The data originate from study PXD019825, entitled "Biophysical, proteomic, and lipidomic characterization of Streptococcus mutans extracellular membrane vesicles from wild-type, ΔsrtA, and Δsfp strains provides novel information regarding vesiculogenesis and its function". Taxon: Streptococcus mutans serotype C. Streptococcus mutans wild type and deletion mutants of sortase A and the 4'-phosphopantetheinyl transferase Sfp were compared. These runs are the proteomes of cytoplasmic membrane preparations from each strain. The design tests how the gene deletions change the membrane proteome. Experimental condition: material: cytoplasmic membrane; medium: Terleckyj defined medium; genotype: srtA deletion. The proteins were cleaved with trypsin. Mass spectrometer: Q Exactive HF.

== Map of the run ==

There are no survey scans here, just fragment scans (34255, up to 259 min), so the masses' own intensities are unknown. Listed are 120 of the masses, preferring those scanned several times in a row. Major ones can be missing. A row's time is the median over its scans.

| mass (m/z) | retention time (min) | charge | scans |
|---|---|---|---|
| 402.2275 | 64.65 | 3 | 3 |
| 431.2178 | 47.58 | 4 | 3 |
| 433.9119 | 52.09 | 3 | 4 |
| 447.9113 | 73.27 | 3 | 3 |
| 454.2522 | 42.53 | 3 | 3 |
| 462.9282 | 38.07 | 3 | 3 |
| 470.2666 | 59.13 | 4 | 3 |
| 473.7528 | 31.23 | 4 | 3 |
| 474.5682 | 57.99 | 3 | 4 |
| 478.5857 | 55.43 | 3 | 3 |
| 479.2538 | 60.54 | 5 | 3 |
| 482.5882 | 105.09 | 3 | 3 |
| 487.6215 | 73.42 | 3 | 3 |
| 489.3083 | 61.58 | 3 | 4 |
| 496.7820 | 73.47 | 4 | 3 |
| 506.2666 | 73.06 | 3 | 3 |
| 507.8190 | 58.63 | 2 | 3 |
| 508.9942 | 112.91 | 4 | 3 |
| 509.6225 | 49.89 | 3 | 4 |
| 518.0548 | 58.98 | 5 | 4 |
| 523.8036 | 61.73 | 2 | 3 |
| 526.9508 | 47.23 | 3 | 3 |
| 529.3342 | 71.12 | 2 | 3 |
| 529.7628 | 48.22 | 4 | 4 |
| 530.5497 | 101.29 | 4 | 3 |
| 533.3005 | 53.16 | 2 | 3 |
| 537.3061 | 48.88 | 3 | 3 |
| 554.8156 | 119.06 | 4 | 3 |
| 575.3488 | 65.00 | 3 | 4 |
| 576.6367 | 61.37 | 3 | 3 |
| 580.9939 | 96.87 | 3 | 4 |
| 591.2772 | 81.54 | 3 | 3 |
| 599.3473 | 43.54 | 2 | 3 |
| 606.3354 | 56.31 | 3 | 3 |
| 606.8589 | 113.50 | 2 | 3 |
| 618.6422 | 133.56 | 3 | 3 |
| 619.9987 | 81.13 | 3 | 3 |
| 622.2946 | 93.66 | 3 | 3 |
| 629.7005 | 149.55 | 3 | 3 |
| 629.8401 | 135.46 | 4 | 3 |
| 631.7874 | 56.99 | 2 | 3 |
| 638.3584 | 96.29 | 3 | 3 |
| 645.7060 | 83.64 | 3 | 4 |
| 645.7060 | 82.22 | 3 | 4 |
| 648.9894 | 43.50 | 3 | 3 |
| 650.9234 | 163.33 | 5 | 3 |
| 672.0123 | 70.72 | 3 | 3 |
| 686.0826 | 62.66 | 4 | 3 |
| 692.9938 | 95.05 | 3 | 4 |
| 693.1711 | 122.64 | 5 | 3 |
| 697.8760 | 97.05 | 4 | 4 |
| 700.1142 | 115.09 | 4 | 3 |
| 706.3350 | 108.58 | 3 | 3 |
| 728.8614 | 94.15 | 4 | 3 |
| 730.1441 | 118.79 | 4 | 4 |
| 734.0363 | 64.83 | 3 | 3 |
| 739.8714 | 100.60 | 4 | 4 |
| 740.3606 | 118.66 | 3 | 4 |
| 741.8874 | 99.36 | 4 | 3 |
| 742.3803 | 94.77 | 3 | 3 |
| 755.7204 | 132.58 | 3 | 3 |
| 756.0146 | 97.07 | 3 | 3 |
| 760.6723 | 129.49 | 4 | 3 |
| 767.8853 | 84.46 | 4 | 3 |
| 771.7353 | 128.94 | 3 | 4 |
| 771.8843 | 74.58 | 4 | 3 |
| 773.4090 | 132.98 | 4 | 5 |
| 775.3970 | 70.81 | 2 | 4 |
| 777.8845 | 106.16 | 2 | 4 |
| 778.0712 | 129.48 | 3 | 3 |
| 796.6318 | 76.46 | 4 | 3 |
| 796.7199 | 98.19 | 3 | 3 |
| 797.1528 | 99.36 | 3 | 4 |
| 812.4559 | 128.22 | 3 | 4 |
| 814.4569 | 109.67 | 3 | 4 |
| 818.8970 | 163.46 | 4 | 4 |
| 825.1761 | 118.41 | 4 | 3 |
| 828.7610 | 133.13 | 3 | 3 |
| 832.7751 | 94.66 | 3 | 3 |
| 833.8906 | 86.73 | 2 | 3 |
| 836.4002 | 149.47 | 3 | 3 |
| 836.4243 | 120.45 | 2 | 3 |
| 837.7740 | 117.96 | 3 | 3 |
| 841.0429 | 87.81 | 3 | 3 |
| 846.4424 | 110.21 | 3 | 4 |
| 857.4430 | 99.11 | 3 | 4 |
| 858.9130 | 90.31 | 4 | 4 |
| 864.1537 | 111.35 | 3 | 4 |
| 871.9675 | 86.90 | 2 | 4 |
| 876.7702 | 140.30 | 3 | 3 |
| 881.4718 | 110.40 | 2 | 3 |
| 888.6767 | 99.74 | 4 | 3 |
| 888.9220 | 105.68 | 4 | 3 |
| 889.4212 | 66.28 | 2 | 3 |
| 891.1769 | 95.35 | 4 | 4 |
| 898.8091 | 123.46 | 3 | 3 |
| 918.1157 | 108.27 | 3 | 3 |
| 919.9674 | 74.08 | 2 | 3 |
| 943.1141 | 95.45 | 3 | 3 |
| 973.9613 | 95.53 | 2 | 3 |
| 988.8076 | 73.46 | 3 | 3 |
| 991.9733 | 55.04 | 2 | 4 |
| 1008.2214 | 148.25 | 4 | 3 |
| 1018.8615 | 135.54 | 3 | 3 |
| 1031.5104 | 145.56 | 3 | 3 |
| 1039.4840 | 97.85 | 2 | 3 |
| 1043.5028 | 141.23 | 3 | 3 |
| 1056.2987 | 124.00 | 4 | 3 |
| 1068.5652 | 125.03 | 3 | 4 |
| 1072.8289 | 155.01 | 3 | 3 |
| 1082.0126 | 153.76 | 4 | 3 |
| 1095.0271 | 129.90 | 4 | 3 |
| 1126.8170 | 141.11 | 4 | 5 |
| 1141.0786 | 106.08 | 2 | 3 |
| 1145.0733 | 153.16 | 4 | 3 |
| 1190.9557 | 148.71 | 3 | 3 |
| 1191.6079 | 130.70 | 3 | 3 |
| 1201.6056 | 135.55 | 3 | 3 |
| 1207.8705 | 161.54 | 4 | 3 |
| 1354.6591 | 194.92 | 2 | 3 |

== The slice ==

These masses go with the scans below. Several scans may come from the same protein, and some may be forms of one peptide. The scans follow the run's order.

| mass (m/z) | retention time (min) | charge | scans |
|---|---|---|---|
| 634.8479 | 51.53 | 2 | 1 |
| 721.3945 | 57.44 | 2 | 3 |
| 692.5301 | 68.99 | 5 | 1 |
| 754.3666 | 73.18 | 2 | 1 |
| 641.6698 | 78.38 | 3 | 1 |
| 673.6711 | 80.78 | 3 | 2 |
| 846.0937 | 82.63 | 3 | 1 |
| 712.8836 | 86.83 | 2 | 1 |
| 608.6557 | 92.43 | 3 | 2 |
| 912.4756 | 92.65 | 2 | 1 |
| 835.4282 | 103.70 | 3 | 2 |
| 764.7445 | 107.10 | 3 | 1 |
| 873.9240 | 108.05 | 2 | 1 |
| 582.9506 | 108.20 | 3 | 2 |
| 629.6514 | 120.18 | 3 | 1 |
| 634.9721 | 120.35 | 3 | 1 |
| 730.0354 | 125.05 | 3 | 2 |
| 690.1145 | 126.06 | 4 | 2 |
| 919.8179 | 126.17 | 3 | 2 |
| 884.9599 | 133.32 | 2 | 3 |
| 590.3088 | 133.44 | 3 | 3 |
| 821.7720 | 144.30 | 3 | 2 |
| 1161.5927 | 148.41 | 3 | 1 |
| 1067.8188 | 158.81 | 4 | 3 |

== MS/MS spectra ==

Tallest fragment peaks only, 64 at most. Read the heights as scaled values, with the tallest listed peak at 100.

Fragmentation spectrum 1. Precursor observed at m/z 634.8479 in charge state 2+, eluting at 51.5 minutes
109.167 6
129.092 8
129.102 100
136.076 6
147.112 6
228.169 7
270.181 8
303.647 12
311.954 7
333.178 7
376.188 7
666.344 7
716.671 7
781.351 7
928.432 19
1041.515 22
Assigned peaks: 129.102 is y1-18 | 136.076 is immonium Y | 147.112 is y1 | 228.169 is b2 | 333.178 is y3 | 666.344 is y6 | 928.432 is y8 | 1041.515 is y9
Leading candidate: VKLFDVYAGEK
Posterior probability: 99%
Source protein: Phenylalanine--tRNA ligase beta subunit (pheT, Q8CWX2)

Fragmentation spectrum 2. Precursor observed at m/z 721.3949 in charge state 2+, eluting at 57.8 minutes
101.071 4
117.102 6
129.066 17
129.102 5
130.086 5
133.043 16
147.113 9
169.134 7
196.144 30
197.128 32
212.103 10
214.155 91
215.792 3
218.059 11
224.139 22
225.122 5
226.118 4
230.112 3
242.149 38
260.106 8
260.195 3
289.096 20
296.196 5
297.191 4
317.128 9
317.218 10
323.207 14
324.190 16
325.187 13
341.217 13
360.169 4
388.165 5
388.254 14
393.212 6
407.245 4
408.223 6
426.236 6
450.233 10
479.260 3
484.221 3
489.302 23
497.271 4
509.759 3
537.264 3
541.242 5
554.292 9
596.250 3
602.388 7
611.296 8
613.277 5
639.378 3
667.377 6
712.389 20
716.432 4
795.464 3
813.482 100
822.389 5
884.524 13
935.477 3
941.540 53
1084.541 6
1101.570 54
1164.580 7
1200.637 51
Assigned peaks: 101.071 is a1 | 129.066 is GA internal | 129.102 is y1-18 | 130.086 is y1-17 | 133.043 is immonium C(cam) | 147.113 is y1 | 212.103 is PN internal | 214.155 is a2 | 218.059 is C(+57.02)G internal | 224.139 is b2-18 | 225.122 is b2-17 | 226.118 is GAP internal | 230.112 is TAG internal | 242.149 is b2 | 260.106 is VC(+57.02) internal | 260.195 is y2 | 289.096 is C(+57.02)GA internal | 317.128 is VC(+57.02)G internal | 317.218 is y3 | 323.207 is b3-18 | 324.190 is b3-17 | 325.187 is PNI internal | 341.217 is b3 | 388.165 is VC(+57.02)GA internal | 388.254 is y4 | 407.245 is y8^2 | 426.236 is PNIT internal | 484.221 is b4-17 | 489.302 is y5 | 497.271 is PNITA internal | 541.242 is b5-17 | 554.292 is PNITAG internal | 602.388 is y6 | 611.296 is b6-18 | 712.389 is precursor-18^2 | 716.432 is y7 | 795.464 is y8-18 | 813.482 is y8 | 822.389 is b8-18 | 884.524 is y9 | 935.477 is b9-18 | 941.540 is y10 | 1084.541 is y11-17 | 1101.570 is y11 | 1164.580 is b12-18 | 1200.637 is y12
Leading candidate: QIVC(+57.02)GAPNITAGIK
Posterior probability: 99%
Source protein: Phenylalanine--tRNA ligase beta subunit (pheT, Q8CWX2)

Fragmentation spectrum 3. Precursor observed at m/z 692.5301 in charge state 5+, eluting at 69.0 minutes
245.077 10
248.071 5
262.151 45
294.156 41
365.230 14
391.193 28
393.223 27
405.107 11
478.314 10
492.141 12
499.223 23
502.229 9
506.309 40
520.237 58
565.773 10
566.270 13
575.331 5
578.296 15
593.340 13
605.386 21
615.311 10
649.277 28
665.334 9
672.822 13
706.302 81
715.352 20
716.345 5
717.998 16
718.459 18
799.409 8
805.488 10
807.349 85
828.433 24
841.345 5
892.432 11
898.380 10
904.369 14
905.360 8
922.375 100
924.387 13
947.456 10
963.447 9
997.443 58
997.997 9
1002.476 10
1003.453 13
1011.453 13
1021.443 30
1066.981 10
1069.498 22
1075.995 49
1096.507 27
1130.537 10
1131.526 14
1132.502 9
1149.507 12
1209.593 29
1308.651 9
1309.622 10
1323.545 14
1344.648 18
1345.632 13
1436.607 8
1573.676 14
Assigned peaks: 245.077 is ED internal | 248.071 is SC(+57.02) internal | 262.151 is y2 | 294.156 is VGH internal | 391.193 is y3 | 393.223 is VVGH internal | 405.107 is C(+57.02)ED internal | 478.314 is a5 | 492.141 is SC(+57.02)ED internal | 502.229 is y4-18 | 506.309 is b5 | 520.237 is y4 | 578.296 is PETHL internal | 605.386 is b6 | 649.277 is y5 | 706.302 is y6 | 715.352 is PETHLH internal | 718.459 is b7 | 805.488 is b8 | 807.349 is y7 | 904.369 is y8-18 | 905.360 is y8-17 | 922.375 is y8 | 1021.443 is y9 | 1066.981 is y18-18^2 | 1075.995 is y18^2 | 1149.507 is y10 | 1209.593 is b11 | 1308.651 is b12 | 1323.545 is y11 | 1573.676 is y13
Leading candidate: LVVGHVLSC(+57.02)EDVPETHLHLC(+71.04)QVDTGEEESR
Posterior probability: 90%
Source protein: Phenylalanine--tRNA ligase beta subunit (pheT, Q8CWX2)

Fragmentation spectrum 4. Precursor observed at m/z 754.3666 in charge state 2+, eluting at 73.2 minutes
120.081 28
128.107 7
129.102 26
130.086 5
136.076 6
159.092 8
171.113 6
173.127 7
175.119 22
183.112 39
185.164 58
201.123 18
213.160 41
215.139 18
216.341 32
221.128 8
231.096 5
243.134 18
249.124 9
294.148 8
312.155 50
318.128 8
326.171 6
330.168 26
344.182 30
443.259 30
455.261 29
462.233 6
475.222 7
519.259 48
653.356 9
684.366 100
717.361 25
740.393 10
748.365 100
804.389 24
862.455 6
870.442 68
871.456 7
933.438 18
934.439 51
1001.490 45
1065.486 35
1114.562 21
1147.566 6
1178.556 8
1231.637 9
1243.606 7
Assigned peaks: 159.092 is immonium W | 173.127 is a2 | 175.119 is y1 | 183.112 is b2-18 | 201.123 is b2 | 312.155 is b3-18 | 326.171 is TEL-18 internal | 330.168 is b3 | 344.182 is TEL internal | 475.222 is TELM internal | 684.366 is y6-64 | 748.365 is y6 | 870.442 is y7-64 | 934.439 is y7 | 1001.490 is y8-64 | 1065.486 is y8 | 1178.556 is y9 | 1243.606 is y10-64
Leading candidate: VTELMWPM(+15.99)TVER
Posterior probability: 99%
Source protein: a variant or close relative of Phenylalanine--tRNA ligase beta subunit (pheT, Q8CWX2)

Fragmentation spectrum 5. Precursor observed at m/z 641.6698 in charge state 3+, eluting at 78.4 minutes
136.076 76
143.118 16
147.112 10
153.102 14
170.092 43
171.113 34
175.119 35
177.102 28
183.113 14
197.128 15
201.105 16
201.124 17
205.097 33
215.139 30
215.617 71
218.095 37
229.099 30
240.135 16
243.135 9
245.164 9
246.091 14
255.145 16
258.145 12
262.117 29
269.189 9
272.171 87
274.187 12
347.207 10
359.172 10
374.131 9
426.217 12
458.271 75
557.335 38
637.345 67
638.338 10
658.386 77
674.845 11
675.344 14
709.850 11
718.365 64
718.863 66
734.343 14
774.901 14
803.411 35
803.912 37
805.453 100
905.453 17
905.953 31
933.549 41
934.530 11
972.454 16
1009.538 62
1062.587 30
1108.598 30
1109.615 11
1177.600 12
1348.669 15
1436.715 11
Assigned peaks: 143.118 is a2 | 153.102 is b2-18 | 171.113 is b2 | 175.119 is y1 | 177.102 is GF-28 internal | 183.113 is LS-18 internal | 197.128 is VP internal | 201.124 is LS internal | 205.097 is GF internal | 240.135 is EK-18 internal | 255.145 is y2-17 | 258.145 is EK internal | 262.117 is GFG internal | 272.171 is y2 | 374.131 is SGND internal | 458.271 is y4 | 557.335 is y5 | 658.386 is y6 | 674.845 is y12^2 | 675.344 is y12^2+i | 709.850 is y13-17^2 | 718.365 is y13^2 | 718.863 is y13^2+i | 774.901 is y14^2 | 803.411 is y15^2 | 803.912 is y15^2+i | 805.453 is y7 | 905.453 is y17^2 | 905.953 is y17^2+i | 933.549 is y8 | 1062.587 is y9 | 1348.669 is y12
Leading candidate: LGFGLSGNDEKFTVSVPR
Posterior probability: 99%
Source protein: Phenylalanine--tRNA ligase beta subunit (pheT, Q8CWX2)

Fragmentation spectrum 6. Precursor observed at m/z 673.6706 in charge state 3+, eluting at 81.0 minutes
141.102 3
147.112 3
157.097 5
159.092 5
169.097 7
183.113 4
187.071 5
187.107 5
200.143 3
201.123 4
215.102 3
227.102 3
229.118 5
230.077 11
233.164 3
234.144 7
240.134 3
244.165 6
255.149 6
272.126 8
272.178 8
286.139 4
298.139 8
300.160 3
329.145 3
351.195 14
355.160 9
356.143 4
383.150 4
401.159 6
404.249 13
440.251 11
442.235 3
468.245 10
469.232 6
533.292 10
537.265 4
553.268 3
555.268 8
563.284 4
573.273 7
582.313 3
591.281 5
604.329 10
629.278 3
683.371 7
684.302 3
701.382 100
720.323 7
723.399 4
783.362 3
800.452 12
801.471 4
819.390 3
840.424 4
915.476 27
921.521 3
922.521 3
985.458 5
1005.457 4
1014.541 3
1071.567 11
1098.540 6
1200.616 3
Assigned peaks: 141.102 is PA-28 internal | 147.112 is y1 | 157.097 is GV internal | 169.097 is PA internal | 183.113 is LS-18 internal | 187.071 is EG internal | 187.107 is VD-28 internal | 201.123 is LS internal | 215.102 is VD internal | 229.118 is EV internal | 234.144 is y2 | 272.126 is GVD internal | 286.139 is VEG internal | 298.139 is PAE internal | 351.195 is y7^2 | 355.160 is PAEG internal | 404.249 is y4 | 468.245 is PAEGL internal | 533.292 is y5 | 563.284 is a6 | 573.273 is b6-18 | 591.281 is b6 | 604.329 is y6 | 683.371 is y7-18 | 701.382 is y7 | 720.323 is b7 | 800.452 is y8 | 819.390 is b8 | 915.476 is y9 | 1005.457 is b10 | 1014.541 is y10 | 1071.567 is y11 | 1200.616 is y12
Leading candidate: MSTTGIEVEGVDVPAEGLSK
Posterior probability: 99%
Source protein: Phenylalanine--tRNA ligase beta subunit (pheT, Q8CWX2)

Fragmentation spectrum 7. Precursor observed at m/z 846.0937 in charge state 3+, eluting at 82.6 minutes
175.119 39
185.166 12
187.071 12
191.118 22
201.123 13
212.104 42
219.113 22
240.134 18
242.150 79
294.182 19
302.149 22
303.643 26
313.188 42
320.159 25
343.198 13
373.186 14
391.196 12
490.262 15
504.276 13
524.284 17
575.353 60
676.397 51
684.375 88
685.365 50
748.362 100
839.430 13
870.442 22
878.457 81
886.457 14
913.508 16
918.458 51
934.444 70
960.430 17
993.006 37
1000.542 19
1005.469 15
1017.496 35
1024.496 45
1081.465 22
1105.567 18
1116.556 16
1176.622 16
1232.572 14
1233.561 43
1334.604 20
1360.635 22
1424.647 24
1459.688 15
Against scan 4, this peptide measures about 1028.54 Da heavier. Recurring here: scan 4's y1, y6 and y7.
Assigned peaks: 175.119 is y1 | 242.150 is b3 | 302.149 is AFT-18 internal | 313.188 is PSK internal | 320.159 is AFT internal | 490.262 is b5 | 504.276 is y4 | 524.284 is PNPSK internal | 748.362 is y6 | 870.442 is y7-64 | 886.457 is b16-17^2 | 918.458 is y15^2 | 934.444 is y7 | 1081.465 is y8 | 1424.647 is y11
Leading candidate: AVAFTPNPSKVTELM(+15.99)WPM(+15.99)TVER
Posterior probability: 90%
Source protein: a variant or close relative of Phenylalanine--tRNA ligase beta subunit (pheT, Q8CWX2)

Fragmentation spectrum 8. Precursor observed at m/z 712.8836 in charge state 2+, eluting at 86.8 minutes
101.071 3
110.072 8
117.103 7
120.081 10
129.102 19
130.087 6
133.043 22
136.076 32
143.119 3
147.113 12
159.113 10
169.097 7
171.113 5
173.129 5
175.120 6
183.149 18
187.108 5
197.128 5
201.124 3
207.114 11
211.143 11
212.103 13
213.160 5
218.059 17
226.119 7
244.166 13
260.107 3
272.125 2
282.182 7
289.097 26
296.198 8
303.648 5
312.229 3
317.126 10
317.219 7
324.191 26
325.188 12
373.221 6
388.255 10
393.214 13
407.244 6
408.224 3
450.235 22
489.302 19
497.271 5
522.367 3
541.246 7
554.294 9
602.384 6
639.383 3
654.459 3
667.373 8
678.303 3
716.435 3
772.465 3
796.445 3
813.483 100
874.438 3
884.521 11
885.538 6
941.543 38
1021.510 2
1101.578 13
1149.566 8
Compared with scan 2, this peptide measures about 17.02 Da lighter. The peaks in common include that scan's y5, y6, y7, y8, y8^2, y9, y10 and y11. Moved by the same mass: that scan's b3 to 324.191.
Assigned peaks: 101.071 is immonium Q | 129.102 is y1-18 | 130.087 is y1-17 | 133.043 is immonium C(cam) | 143.119 is GI-28 internal | 147.113 is y1 | 169.097 is AP internal | 171.113 is GI internal | 197.128 is a2 | 207.114 is b2-18 | 212.103 is PN internal | 213.160 is IV internal | 218.059 is C(+57.02)G internal | 226.119 is GAP internal | 260.107 is VC(+57.02) internal | 289.097 is C(+57.02)GA internal | 296.198 is a3 | 317.126 is VC(+57.02)G internal | 317.219 is y3 | 324.191 is b3 | 325.188 is PNI internal | 388.255 is y4 | 407.244 is y8^2 | 489.302 is y5 | 497.271 is PNITA internal | 541.246 is b5 | 554.294 is PNITAG internal | 602.384 is y6 | 716.435 is y7 | 796.445 is y8-17 | 813.483 is y8 | 884.521 is y9 | 941.543 is y10 | 1101.578 is y11
Leading candidate: (-17.03)-QIVC(+57.02)GAPNITAGIK
Posterior probability: 99%
Source protein: Phenylalanine--tRNA ligase beta subunit (pheT, Q8CWX2)

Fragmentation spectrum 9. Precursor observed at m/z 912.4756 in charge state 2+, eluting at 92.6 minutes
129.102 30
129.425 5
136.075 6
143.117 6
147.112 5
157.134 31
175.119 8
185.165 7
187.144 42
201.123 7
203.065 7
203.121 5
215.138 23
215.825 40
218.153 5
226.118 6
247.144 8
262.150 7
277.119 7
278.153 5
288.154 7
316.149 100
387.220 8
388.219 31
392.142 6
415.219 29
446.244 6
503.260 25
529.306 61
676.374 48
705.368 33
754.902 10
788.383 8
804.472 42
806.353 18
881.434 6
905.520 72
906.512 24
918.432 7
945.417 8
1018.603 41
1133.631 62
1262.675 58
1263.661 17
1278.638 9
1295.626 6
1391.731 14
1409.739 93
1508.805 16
Assigned peaks: 175.119 is y1 | 187.144 is IT-28 internal | 203.065 is b2 | 215.138 is IT internal | 247.144 is VF internal | 262.150 is y2 | 277.119 is FE internal | 288.154 is a3 | 316.149 is b3 | 387.220 is a4 | 392.142 is FED internal | 415.219 is b4 | 529.306 is y5 | 676.374 is y6 | 705.368 is y12^2 | 754.902 is y13^2 | 804.472 is y7 | 806.353 is b7 | 905.520 is y8 | 1018.603 is y9 | 1133.631 is y10 | 1262.675 is y11 | 1278.638 is b11-17 | 1295.626 is b11 | 1391.731 is y12-18 | 1409.739 is y12 | 1508.805 is y13
Leading candidate: SDLVFEDITKFPAVSR
Posterior probability: 90%
Source protein: Phenylalanine--tRNA ligase beta subunit (pheT, Q8CWX2)

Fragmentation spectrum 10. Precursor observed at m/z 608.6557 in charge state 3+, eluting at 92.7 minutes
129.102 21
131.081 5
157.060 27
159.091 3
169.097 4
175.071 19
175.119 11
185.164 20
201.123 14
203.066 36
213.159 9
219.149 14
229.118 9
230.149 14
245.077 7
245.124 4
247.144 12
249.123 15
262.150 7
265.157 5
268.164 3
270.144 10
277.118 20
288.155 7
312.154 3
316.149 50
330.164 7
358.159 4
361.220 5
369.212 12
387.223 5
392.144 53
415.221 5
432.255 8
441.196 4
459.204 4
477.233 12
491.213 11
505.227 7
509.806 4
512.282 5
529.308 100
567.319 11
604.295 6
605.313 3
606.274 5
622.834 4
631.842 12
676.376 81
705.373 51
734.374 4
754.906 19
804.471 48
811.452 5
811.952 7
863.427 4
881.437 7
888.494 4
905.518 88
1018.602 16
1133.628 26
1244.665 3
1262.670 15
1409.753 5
Same neutral mass as scan 9, at another charge and at about the same time. Recurring here: that scan's y6, y7, y8, y9, y10, y11, y12^2 and y13^2.
Assigned peaks: 169.097 is PA internal | 175.071 is a2 | 175.119 is y1 | 185.164 is LV-28 internal | 201.123 is DL-28 internal | 203.066 is b2 | 213.159 is LV internal | 219.149 is VF-28 internal | 229.118 is DL internal | 230.149 is TK internal | 245.077 is ED internal | 245.124 is y2-17 | 247.144 is VF internal | 249.123 is FE-28 internal | 262.150 is y2 | 265.157 is y5^2 | 268.164 is PAV internal | 277.118 is FE internal | 288.155 is a3 | 312.154 is DIT-18 internal | 316.149 is b3 | 330.164 is DIT internal | 358.159 is EDI internal | 361.220 is y3 | 387.223 is a4 | 392.144 is FED internal | 415.221 is b4 | 432.255 is y4 | 459.204 is EDIT internal | 491.213 is VFED internal | 505.227 is FEDI internal | 509.806 is y9^2 | 512.282 is y5-17 | 529.308 is y5 | 567.319 is y10^2 | 622.834 is y11-18^2 | 631.842 is y11^2 | 676.376 is y6 | 705.373 is y12^2 | 754.906 is y13^2 | 804.471 is y7 | 811.452 is y14^2 | 811.952 is y14^2+i | 888.494 is y8-17 | 905.518 is y8 | 1018.602 is y9 | 1133.628 is y10 | 1244.665 is y11-18 | 1262.670 is y11
Leading candidate: SDLVFEDITKFPAVSR
Posterior probability: 99%
Source protein: Phenylalanine--tRNA ligase beta subunit (pheT, Q8CWX2)

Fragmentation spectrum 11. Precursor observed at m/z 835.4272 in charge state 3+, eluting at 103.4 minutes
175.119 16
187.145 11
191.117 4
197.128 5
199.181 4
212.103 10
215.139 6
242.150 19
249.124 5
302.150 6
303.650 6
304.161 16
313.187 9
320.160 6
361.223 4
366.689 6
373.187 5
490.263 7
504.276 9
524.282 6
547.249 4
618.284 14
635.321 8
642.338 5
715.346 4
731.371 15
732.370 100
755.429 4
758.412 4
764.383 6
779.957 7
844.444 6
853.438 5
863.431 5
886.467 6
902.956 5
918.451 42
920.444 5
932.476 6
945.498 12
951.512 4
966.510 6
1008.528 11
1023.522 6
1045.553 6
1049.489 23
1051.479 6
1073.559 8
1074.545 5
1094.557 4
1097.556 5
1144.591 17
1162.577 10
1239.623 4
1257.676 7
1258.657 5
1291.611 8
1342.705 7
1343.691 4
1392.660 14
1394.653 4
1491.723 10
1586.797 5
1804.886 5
Relative to scan 7, this peptide measures about 32.00 Da lighter. Recurring here: that scan's b3, b5, y1 and y4. Moved by the same mass: that scan's y8 to 1049.489, y11 to 1392.660.
Assigned peaks: 175.119 is y1 | 212.103 is PN internal | 242.150 is b3 | 249.124 is FT internal | 302.150 is AFT-18 internal | 304.161 is y2 | 313.187 is PSK internal | 320.160 is AFT internal | 366.689 is y6^2 | 490.263 is b5 | 504.276 is y4 | 524.282 is PNPSK internal | 618.284 is y5-17 | 635.321 is y5 | 715.346 is y6-17 | 732.370 is y6 | 918.451 is y7 | 1049.489 is y8 | 1162.577 is y9 | 1291.611 is y10 | 1342.705 is b13 | 1392.660 is y11 | 1491.723 is y12
Leading candidate: AVAFTPNPSKVTELMWPMTVER
Posterior probability: 99%
Source protein: a variant or close relative of Phenylalanine--tRNA ligase beta subunit (pheT, Q8CWX2)

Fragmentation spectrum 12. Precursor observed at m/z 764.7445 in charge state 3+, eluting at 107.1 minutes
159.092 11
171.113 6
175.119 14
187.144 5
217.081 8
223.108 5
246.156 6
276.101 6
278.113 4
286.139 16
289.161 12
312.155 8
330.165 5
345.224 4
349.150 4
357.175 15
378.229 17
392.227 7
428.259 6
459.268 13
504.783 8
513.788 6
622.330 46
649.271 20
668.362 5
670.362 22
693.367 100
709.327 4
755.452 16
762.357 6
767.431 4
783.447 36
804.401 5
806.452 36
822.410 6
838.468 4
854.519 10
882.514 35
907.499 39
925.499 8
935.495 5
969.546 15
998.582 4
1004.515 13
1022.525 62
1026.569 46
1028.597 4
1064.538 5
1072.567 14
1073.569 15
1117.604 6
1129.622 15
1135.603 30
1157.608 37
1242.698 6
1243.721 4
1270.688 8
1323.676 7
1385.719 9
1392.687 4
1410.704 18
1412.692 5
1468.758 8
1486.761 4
Assigned peaks: 171.113 is VA internal | 175.119 is y1 | 217.081 is DT internal | 246.156 is y2 | 276.101 is SGM internal | 278.113 is YN internal | 312.155 is LDT-18 internal | 330.165 is LDT internal | 345.224 is y3 | 349.150 is AYN internal | 392.227 is b7^2 | 428.259 is b4 | 459.268 is y4 | 504.783 is b10-18^2 | 513.788 is b10^2 | 622.330 is y5 | 670.362 is b6 | 693.367 is y6 | 755.452 is a7 | 783.447 is b7 | 806.452 is y7 | 854.519 is a8 | 882.514 is b8 | 907.499 is y8 | 969.546 is b9 | 1004.515 is y9-18 | 1022.525 is y9 | 1026.569 is b10 | 1117.604 is y10-18 | 1135.603 is y10 | 1157.608 is b11 | 1242.698 is a12 | 1270.688 is b12 | 1323.676 is y12 | 1385.719 is b13 | 1392.687 is y13-18 | 1410.704 is y13 | 1468.758 is b14-18 | 1486.761 is b14
Leading candidate: SALRQNIVSGMLDTIAYNVAR
Posterior probability: 99%
Source protein: Phenylalanine--tRNA ligase beta subunit (pheT, Q8CWX2)
Probable co-eluting peptide: AANDHLSILEAWSYNDTPYLHDDGDNMINMDNR [z=5] - 289.161 is y2 | 649.271 is y5 | 709.327 is b7 | 762.357 is y6 | 822.410 is b8 | 935.495 is b9 | 1064.538 is b10

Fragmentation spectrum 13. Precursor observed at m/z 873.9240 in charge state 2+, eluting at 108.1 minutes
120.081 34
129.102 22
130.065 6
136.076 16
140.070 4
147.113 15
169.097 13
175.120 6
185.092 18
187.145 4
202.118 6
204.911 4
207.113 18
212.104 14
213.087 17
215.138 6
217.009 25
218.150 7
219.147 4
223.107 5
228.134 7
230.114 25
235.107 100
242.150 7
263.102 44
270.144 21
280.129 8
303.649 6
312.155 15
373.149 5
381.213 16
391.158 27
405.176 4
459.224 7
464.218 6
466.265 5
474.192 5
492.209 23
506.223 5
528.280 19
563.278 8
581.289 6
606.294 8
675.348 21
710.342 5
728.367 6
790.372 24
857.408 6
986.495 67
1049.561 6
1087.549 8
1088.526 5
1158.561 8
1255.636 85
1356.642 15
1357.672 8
Assigned peaks: 120.081 is immonium F | 129.102 is y1-18 | 136.076 is immonium Y | 147.113 is y1 | 169.097 is PA internal | 202.118 is QT-28 internal | 212.104 is QT-18 internal | 218.150 is y2 | 230.114 is QT internal | 235.107 is a2 | 263.102 is b2 | 270.144 is TPA internal | 312.155 is PVD internal | 373.149 is b3-18 | 381.213 is y3 | 391.158 is b3 | 459.224 is PVDF internal | 466.265 is PATPV internal | 474.192 is b4-18 | 492.209 is b4 | 528.280 is y4 | 581.289 is PATPVD internal | 606.294 is PVDFF internal | 675.348 is y5 | 790.372 is y6 | 986.495 is y8 | 1087.549 is y9 | 1255.636 is y11
Leading candidate: DFQTPATPVDFFYAK
Posterior probability: 99%
Source protein: a variant or close relative of Phenylalanine--tRNA ligase beta subunit (pheT, Q8CWX2)

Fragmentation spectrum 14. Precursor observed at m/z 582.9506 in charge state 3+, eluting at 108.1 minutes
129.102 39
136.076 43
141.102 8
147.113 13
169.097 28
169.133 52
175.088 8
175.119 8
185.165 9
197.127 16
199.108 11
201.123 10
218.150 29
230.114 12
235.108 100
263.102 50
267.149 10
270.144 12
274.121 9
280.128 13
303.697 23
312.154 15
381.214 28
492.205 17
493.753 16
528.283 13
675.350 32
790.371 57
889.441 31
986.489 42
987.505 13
The same neutral mass as scan 13, in a different charge state and at about the same time. The peaks in common include that scan's b4, y1, y2, y3, y4, y5, y6 and y8.
Assigned peaks: 129.102 is y1-18 | 136.076 is immonium Y | 141.102 is PA-28 internal | 147.113 is y1 | 169.097 is PA internal | 169.133 is PV-28 internal | 197.127 is PV internal | 199.108 is TP internal | 201.123 is y2-17 | 218.150 is y2 | 230.114 is QT internal | 235.108 is a2 | 263.102 is b2 | 270.144 is TPA internal | 312.154 is PVD internal | 381.214 is y3 | 492.205 is b4 | 493.753 is y8^2 | 528.283 is y4 | 675.350 is y5 | 790.371 is y6 | 889.441 is y7 | 986.489 is y8
Leading candidate: DFQTPATPVDFFYAK
Posterior probability: 99%
Source protein: a variant or close relative of Phenylalanine--tRNA ligase beta subunit (pheT, Q8CWX2)

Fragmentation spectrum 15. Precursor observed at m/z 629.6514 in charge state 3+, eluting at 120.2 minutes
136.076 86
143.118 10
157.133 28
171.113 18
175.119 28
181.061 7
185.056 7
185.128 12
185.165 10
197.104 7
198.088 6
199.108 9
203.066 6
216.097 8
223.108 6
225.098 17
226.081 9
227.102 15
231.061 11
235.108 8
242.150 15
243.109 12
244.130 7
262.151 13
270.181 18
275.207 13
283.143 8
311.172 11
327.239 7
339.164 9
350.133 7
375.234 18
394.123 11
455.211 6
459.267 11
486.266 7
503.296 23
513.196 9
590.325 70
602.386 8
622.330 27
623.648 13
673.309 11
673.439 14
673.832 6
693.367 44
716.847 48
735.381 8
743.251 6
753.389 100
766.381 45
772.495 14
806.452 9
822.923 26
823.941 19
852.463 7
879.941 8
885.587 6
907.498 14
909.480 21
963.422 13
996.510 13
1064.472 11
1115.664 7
Against scan 12, the neutral mass is about 405.28 Da lighter. Recurring here: scan 12's y1, y4, y5, y6, y7 and y8.
Assigned peaks: 136.076 is immonium Y | 175.119 is y1 | 225.098 is b2-18 | 226.081 is b2-17 | 243.109 is b2 | 244.130 is VSG internal | 339.164 is b3-17 | 459.267 is y4 | 622.330 is y5 | 623.648 is precursor-18^3 | 693.367 is y6 | 716.847 is y13^2 | 766.381 is y14^2 | 806.452 is y7 | 822.923 is y15^2 | 879.941 is y16^2 | 907.498 is y8 | 963.422 is b9-17 | 1064.472 is b10-17
Leading candidate: QNIVSGMLDTIAYNVAR plus a sodium ion in place of a proton (+21.982 Da), site not determined
Posterior probability: 90%
Source protein: Phenylalanine--tRNA ligase beta subunit (pheT, Q8CWX2)

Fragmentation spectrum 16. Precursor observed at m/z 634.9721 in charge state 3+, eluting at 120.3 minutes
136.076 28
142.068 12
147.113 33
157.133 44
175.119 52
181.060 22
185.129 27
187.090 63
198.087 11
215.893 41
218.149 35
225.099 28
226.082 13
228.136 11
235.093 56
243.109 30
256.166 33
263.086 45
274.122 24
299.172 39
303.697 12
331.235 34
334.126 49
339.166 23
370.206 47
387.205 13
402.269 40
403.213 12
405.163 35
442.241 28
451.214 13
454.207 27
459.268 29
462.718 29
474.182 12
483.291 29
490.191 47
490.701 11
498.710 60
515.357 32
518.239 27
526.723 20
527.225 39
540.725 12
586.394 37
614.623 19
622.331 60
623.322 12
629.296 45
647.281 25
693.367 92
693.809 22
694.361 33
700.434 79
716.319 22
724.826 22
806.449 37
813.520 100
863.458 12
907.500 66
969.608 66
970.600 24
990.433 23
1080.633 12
Against scan 15, the neutral mass is about 15.96 Da heavier. Shared peaks include that scan's b2, y1, y4, y5, y6, y7 and y8. Shifted by that mass, divided by the ion's charge: that scan's y13^2 to 724.826.
Assigned peaks: 136.076 is immonium Y | 175.119 is y1 | 225.099 is b2-18 | 226.082 is b2-17 | 243.109 is b2 | 339.166 is b3-17 | 442.241 is y4-17 | 459.268 is y4 | 622.331 is y5 | 629.296 is precursor-17^3 | 693.367 is y6 | 716.319 is y13-17^2 | 724.826 is y13^2 | 806.449 is y7 | 907.500 is y8
Leading candidate: QNIVSGMLDTIAYNVAR plus a calcium ion in place of two protons (+37.947 Da), site not determined
Posterior probability: 90%
Source protein: Phenylalanine--tRNA ligase beta subunit (pheT, Q8CWX2)

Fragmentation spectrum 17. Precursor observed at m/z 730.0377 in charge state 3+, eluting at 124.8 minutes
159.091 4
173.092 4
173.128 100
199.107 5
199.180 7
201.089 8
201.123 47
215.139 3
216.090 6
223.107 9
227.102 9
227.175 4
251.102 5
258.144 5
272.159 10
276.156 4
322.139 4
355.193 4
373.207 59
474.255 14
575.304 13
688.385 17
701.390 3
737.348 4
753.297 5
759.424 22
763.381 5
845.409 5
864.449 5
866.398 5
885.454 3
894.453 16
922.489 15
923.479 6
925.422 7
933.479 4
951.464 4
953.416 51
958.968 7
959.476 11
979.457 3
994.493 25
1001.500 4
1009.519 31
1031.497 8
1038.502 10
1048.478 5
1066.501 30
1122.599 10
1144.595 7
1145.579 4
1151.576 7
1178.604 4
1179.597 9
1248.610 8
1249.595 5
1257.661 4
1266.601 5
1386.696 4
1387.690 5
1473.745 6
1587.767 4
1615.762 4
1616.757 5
Assigned peaks: 173.128 is a2 | 199.107 is TP internal | 199.180 is II-28 internal | 201.123 is b2 | 215.139 is LT internal | 223.107 is SY-28 internal | 227.102 is PE internal | 227.175 is II internal | 251.102 is SY internal | 258.144 is y2-18 | 272.159 is b3 | 276.156 is y2 | 322.139 is SYA internal | 355.193 is y3-18 | 373.207 is y3 | 474.255 is y4 | 575.304 is y5 | 688.385 is y6 | 759.424 is y7 | 885.454 is y17-18^2 | 894.453 is y17^2 | 922.489 is y8 | 925.422 is a10 | 953.416 is b10 | 958.968 is y18^2 | 959.476 is y18^2+i | 994.493 is y19^2 | 1009.519 is y9 | 1038.502 is a11 | 1048.478 is b11-18 | 1066.501 is b11 | 1122.599 is y10 | 1179.597 is b12 | 1248.610 is b13-18 | 1386.696 is y12 | 1387.690 is y12+i | 1473.745 is y13
Leading candidate: SLAEGSGLSEIISYALTTPEK and a sodium ion in place of a proton (+21.982 Da), position not fixed by the fragments
Posterior probability: 90%
Source protein: a variant or close relative of Phenylalanine--tRNA ligase beta subunit (pheT, Q8CWX2)

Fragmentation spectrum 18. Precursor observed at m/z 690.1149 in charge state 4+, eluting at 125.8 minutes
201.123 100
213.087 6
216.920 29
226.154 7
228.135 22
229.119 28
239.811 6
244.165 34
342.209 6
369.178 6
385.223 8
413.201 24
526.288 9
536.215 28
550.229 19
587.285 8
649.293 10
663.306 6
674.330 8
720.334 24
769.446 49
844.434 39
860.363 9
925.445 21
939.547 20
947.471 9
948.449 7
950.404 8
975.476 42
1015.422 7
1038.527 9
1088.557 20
Assigned peaks: 226.154 is y2-18 | 244.165 is y2 | 385.223 is y7^2 | 413.201 is LPDS internal | 526.288 is PDSII internal | 674.330 is b6 | 769.446 is y7 | 844.434 is b8 | 939.547 is y9 | 975.476 is b9 | 1088.557 is b10
Leading candidate: IRGMESLGMIC(+57.02)SLQELGLPDSIIPK
Posterior probability: 90%
Source protein: Phenylalanine--tRNA ligase beta subunit (pheT, Q8CWX2)

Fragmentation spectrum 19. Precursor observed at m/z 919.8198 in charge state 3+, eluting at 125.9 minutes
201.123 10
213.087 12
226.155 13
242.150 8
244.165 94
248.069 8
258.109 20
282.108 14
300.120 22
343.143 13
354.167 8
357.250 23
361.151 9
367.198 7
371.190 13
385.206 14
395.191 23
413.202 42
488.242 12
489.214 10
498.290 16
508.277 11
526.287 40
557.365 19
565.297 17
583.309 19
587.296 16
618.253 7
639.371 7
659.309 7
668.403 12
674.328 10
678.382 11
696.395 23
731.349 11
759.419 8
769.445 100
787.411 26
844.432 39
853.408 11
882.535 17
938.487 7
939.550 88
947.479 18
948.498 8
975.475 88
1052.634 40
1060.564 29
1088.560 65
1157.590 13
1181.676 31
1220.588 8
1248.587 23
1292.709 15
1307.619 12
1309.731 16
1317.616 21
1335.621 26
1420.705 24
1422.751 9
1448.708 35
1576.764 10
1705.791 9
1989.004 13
Same neutral mass as scan 18, in a different charge state and at about the same time. Shared peaks include that scan's b6, b8, b9, b10, y2, y7 and y9.
Assigned peaks: 201.123 is SL internal | 213.087 is PD internal | 226.155 is y2-18 | 242.150 is LQ internal | 244.165 is y2 | 248.069 is C(+57.02)S internal | 258.109 is QE internal | 282.108 is PDS-18 internal | 300.120 is PDS internal | 343.143 is IC(+57.02)S-18 internal | 357.250 is y3 | 361.151 is IC(+57.02)S internal | 371.190 is LQE internal | 385.206 is b7-18^2 | 413.202 is LPDS internal | 488.242 is b9^2 | 489.214 is C(+57.02)SLQ internal | 526.287 is PDSII internal | 557.365 is y5 | 587.296 is b5 | 659.309 is b12-18^2 | 674.328 is b6 | 759.419 is a7 | 769.445 is y7 | 787.411 is b7 | 844.432 is b8 | 853.408 is b15^2 | 882.535 is y8 | 939.550 is y9 | 947.479 is a9 | 948.498 is y17-18^2 | 975.475 is b9 | 1052.634 is y10 | 1060.564 is a10 | 1088.560 is b10 | 1181.676 is y11 | 1220.588 is a11 | 1248.587 is b11 | 1292.709 is y12-17 | 1307.619 is a12 | 1309.731 is y12 | 1317.616 is b12-18 | 1335.621 is b12 | 1420.705 is a13 | 1448.708 is b13 | 1576.764 is b14 | 1705.791 is b15 | 1989.004 is b18
Leading candidate: IRGMESLGMIC(+57.02)SLQELGLPDSIIPK
Posterior probability: 99%
Source protein: Phenylalanine--tRNA ligase beta subunit (pheT, Q8CWX2)

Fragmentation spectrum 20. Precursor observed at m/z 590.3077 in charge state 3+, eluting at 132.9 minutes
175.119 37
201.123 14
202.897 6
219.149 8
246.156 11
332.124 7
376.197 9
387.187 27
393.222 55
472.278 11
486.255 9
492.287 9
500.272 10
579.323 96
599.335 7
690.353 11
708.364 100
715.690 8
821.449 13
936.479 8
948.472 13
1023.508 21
Assigned peaks: 175.119 is y1 | 246.156 is y2 | 376.197 is y3-17 | 387.187 is b4 | 393.222 is y3 | 472.278 is a5 | 492.287 is y4 | 500.272 is b5 | 579.323 is y5 | 599.335 is b6 | 690.353 is y6-18 | 708.364 is y6 | 821.449 is y7 | 936.479 is y8 | 948.472 is b9 | 1023.508 is y9
Leading candidate: LGTDLVFSDIESVFAR
Posterior probability: 99%
Source protein: Phenylalanine--tRNA ligase beta subunit (pheT, Q8CWX2)

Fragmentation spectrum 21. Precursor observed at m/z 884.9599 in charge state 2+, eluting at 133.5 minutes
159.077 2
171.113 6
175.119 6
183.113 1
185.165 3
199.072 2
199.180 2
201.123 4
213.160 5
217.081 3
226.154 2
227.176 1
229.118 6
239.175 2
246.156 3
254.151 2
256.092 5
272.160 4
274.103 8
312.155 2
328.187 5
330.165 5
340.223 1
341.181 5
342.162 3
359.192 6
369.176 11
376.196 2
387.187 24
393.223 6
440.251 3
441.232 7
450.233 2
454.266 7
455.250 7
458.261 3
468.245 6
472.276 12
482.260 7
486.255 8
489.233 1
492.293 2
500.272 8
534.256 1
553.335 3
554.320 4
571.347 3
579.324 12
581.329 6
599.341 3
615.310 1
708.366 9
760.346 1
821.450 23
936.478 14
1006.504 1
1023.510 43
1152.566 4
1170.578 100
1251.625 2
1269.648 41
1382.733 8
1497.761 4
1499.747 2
Same neutral mass as scan 20, at another charge. Recurring here: scan 20's y2, y3, y4, y5, y6, y7, y8 and y9.
Assigned peaks: 159.077 is GT internal | 171.113 is b2 | 175.119 is y1 | 185.165 is LV-28 internal | 199.072 is TD-18 internal | 201.123 is DL-28 internal | 213.160 is LV internal | 217.081 is TD internal | 229.118 is DL internal | 246.156 is y2 | 254.151 is b3-18 | 256.092 is GTD-18 internal | 272.160 is b3 | 274.103 is GTD internal | 312.155 is TDL-18 internal | 328.187 is DLV internal | 330.165 is TDL internal | 359.192 is a4 | 369.176 is b4-18 | 376.196 is y3-17 | 387.187 is b4 | 393.223 is y3 | 472.276 is a5 | 482.260 is b5-18 | 492.293 is y4 | 500.272 is b5 | 571.347 is a6 | 579.324 is y5 | 581.329 is b6-18 | 599.341 is b6 | 708.366 is y6 | 821.450 is y7 | 936.478 is y8 | 1023.510 is y9 | 1152.566 is y10-18 | 1170.578 is y10 | 1251.625 is y11-18 | 1269.648 is y11 | 1382.733 is y12 | 1497.761 is y13
Leading candidate: LGTDLVFSDIESVFAR
Posterior probability: 99%
Source protein: Phenylalanine--tRNA ligase beta subunit (pheT, Q8CWX2)

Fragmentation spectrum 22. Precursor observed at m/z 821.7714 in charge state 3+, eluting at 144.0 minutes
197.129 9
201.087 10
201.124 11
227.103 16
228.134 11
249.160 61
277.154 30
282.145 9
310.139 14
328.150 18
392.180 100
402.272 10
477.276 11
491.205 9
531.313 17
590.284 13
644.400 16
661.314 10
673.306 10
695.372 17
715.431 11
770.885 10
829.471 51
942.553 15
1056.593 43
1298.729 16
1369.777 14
Assigned peaks: 201.087 is AE internal | 227.103 is PE internal | 228.134 is LN internal | 249.160 is a2 | 277.154 is b2 | 310.139 is PET-18 internal | 328.150 is PET internal | 392.180 is b3 | 402.272 is y4 | 531.313 is y5 | 590.284 is PETYV internal | 644.400 is y6 | 661.314 is PETYVA internal | 715.431 is y7 | 829.471 is y8 | 942.553 is y9 | 1056.593 is y10 | 1298.729 is y12 | 1369.777 is y13
Leading candidate: LYDIPETYVAELNLNALEAALK
Posterior probability: 99%
Source protein: a variant or close relative of Phenylalanine--tRNA ligase beta subunit (pheT, Q8CWX2)

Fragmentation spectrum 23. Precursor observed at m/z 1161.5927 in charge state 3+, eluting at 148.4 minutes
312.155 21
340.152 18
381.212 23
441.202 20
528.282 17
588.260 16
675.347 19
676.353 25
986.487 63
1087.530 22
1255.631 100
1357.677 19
Compared with scan 13, the neutral mass is about 1735.92 Da heavier. Shared peaks include that scan's y3, y4, y5, y8, y9 and y11.
Assigned peaks: 312.155 is PVD internal | 340.152 is b3-18 | 381.212 is y3 | 441.202 is b4-18 | 528.282 is y4 | 588.260 is b5-18 | 675.347 is y5 | 986.487 is y8 | 1087.530 is y9 | 1255.631 is y11
Leading candidate: EIDTFAFALTGLVTEKDFQTPATPVDFFYAK
Posterior probability: 60%
Source protein: a variant or close relative of Phenylalanine--tRNA ligase beta subunit (pheT, Q8CWX2), if the peptide is right

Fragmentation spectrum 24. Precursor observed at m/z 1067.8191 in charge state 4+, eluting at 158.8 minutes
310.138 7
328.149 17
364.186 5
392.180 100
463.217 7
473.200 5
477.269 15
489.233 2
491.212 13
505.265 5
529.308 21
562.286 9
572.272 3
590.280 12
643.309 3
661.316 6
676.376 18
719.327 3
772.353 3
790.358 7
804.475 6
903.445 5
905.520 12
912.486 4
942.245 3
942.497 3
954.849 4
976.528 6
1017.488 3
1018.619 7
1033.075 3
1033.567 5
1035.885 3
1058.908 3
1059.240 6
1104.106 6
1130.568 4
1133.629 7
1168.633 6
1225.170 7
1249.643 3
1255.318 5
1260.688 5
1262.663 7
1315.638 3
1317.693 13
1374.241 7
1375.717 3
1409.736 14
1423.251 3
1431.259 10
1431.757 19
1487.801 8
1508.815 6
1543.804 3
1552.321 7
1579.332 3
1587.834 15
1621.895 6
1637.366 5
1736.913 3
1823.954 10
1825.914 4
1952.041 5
Compared with scan 10, the neutral mass is about 2444.30 Da heavier. Shared peaks include that scan's y5, y6, y7, y8, y9, y10 and y11.
Assigned peaks: 310.138 is PET-18 internal | 328.149 is PET internal | 364.186 is a3 | 392.180 is b3 | 463.217 is YVAE internal | 477.269 is a4 | 489.233 is YDIP internal | 491.212 is PETY internal | 505.265 is b4 | 529.308 is y5 | 590.280 is PETYV internal | 661.316 is PETYVA internal | 676.376 is y6 | 804.475 is y7 | 905.520 is y8 | 912.486 is y16^2 | 976.528 is y17^2 | 1018.619 is y9 | 1033.075 is y18^2 | 1058.908 is y29^3 | 1059.240 is y29^3+i | 1104.106 is y20^2 | 1133.629 is y10 | 1168.633 is y21^2 | 1225.170 is y22^2 | 1255.318 is y34^3 | 1260.688 is y23^2 | 1262.663 is y11 | 1317.693 is y24^2 | 1374.241 is y25^2 | 1409.736 is y12 | 1431.259 is y26^2 | 1431.757 is y26^2+i | 1487.801 is y27^2 | 1508.815 is y13 | 1543.804 is y28-17^2 | 1552.321 is y28^2 | 1579.332 is y29-17^2 | 1587.834 is y29^2 | 1621.895 is y14 | 1637.366 is y30^2 | 1736.913 is y15 | 1823.954 is y16 | 1952.041 is y17
Leading candidate: LYDIPETYVAELNLNALEAALKSDLVFEDITKFPAVSR
Posterior probability: 99%
Source protein: a variant or close relative of Phenylalanine--tRNA ligase beta subunit (pheT, Q8CWX2)

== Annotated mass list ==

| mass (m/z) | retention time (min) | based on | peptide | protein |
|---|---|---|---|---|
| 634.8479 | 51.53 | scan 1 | VKLFDVYAGEK | pheT |
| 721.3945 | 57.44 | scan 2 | QIVC(+57.02)GAPNITAGIK | pheT |
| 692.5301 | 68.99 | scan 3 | LVVGHVLSC(+57.02)EDVPETHLHLC(+71.04)QVDTGEEESR | pheT |
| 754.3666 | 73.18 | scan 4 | VTELMWPM(+15.99)TVER | a variant or close relative of pheT |
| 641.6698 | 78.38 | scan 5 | LGFGLSGNDEKFTVSVPR | pheT |
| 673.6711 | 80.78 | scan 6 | MSTTGIEVEGVDVPAEGLSK | pheT |
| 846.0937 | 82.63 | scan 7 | AVAFTPNPSKVTELM(+15.99)WPM(+15.99)TVER | a variant or close relative of pheT |
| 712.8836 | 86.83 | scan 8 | (-17.03)-QIVC(+57.02)GAPNITAGIK | pheT |
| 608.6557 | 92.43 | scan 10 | SDLVFEDITKFPAVSR | pheT |
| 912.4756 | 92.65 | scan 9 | SDLVFEDITKFPAVSR | pheT |
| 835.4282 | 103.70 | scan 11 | AVAFTPNPSKVTELMWPMTVER | a variant or close relative of pheT |
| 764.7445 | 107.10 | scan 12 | SALRQNIVSGMLDTIAYNVAR | pheT |
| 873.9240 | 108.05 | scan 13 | DFQTPATPVDFFYAK | a variant or close relative of pheT |
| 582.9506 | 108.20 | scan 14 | DFQTPATPVDFFYAK | a variant or close relative of pheT |
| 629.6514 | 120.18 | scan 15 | QNIVSGMLDTIAYNVAR plus a sodium ion in place of a proton (+21.982 Da), site not determined | pheT |
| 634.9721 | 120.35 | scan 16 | QNIVSGMLDTIAYNVAR plus a calcium ion in place of two protons (+37.947 Da), site not determined | pheT |
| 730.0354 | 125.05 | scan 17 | SLAEGSGLSEIISYALTTPEK with a sodium ion in place of a proton (+21.982 Da) (unlocalised) | a variant or close relative of pheT |
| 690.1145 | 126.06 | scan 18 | IRGMESLGMIC(+57.02)SLQELGLPDSIIPK | pheT |
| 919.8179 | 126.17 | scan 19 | IRGMESLGMIC(+57.02)SLQELGLPDSIIPK | pheT |
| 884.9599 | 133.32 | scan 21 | LGTDLVFSDIESVFAR | pheT |
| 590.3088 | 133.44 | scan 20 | LGTDLVFSDIESVFAR | pheT |
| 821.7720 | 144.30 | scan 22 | LYDIPETYVAELNLNALEAALK | a variant or close relative of pheT |
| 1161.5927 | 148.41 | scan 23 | EIDTFAFALTGLVTEKDFQTPATPVDFFYAK (uncertain) | a variant or close relative of pheT, if the peptide is right |
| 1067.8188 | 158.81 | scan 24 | LYDIPETYVAELNLNALEAALKSDLVFEDITKFPAVSR | a variant or close relative of pheT |

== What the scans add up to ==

- Scans 1, 2, 3, 4, 5, 6, 7, 8, 9, 10, 11, 12, 13, 14, 15, 16, 17, 18, 19, 20, 21, 22 and 24: 16 peptides of Phenylalanine--tRNA ligase beta subunit (pheT, Q8CWX2) or of its close relatives. Scan 23 may belong here too.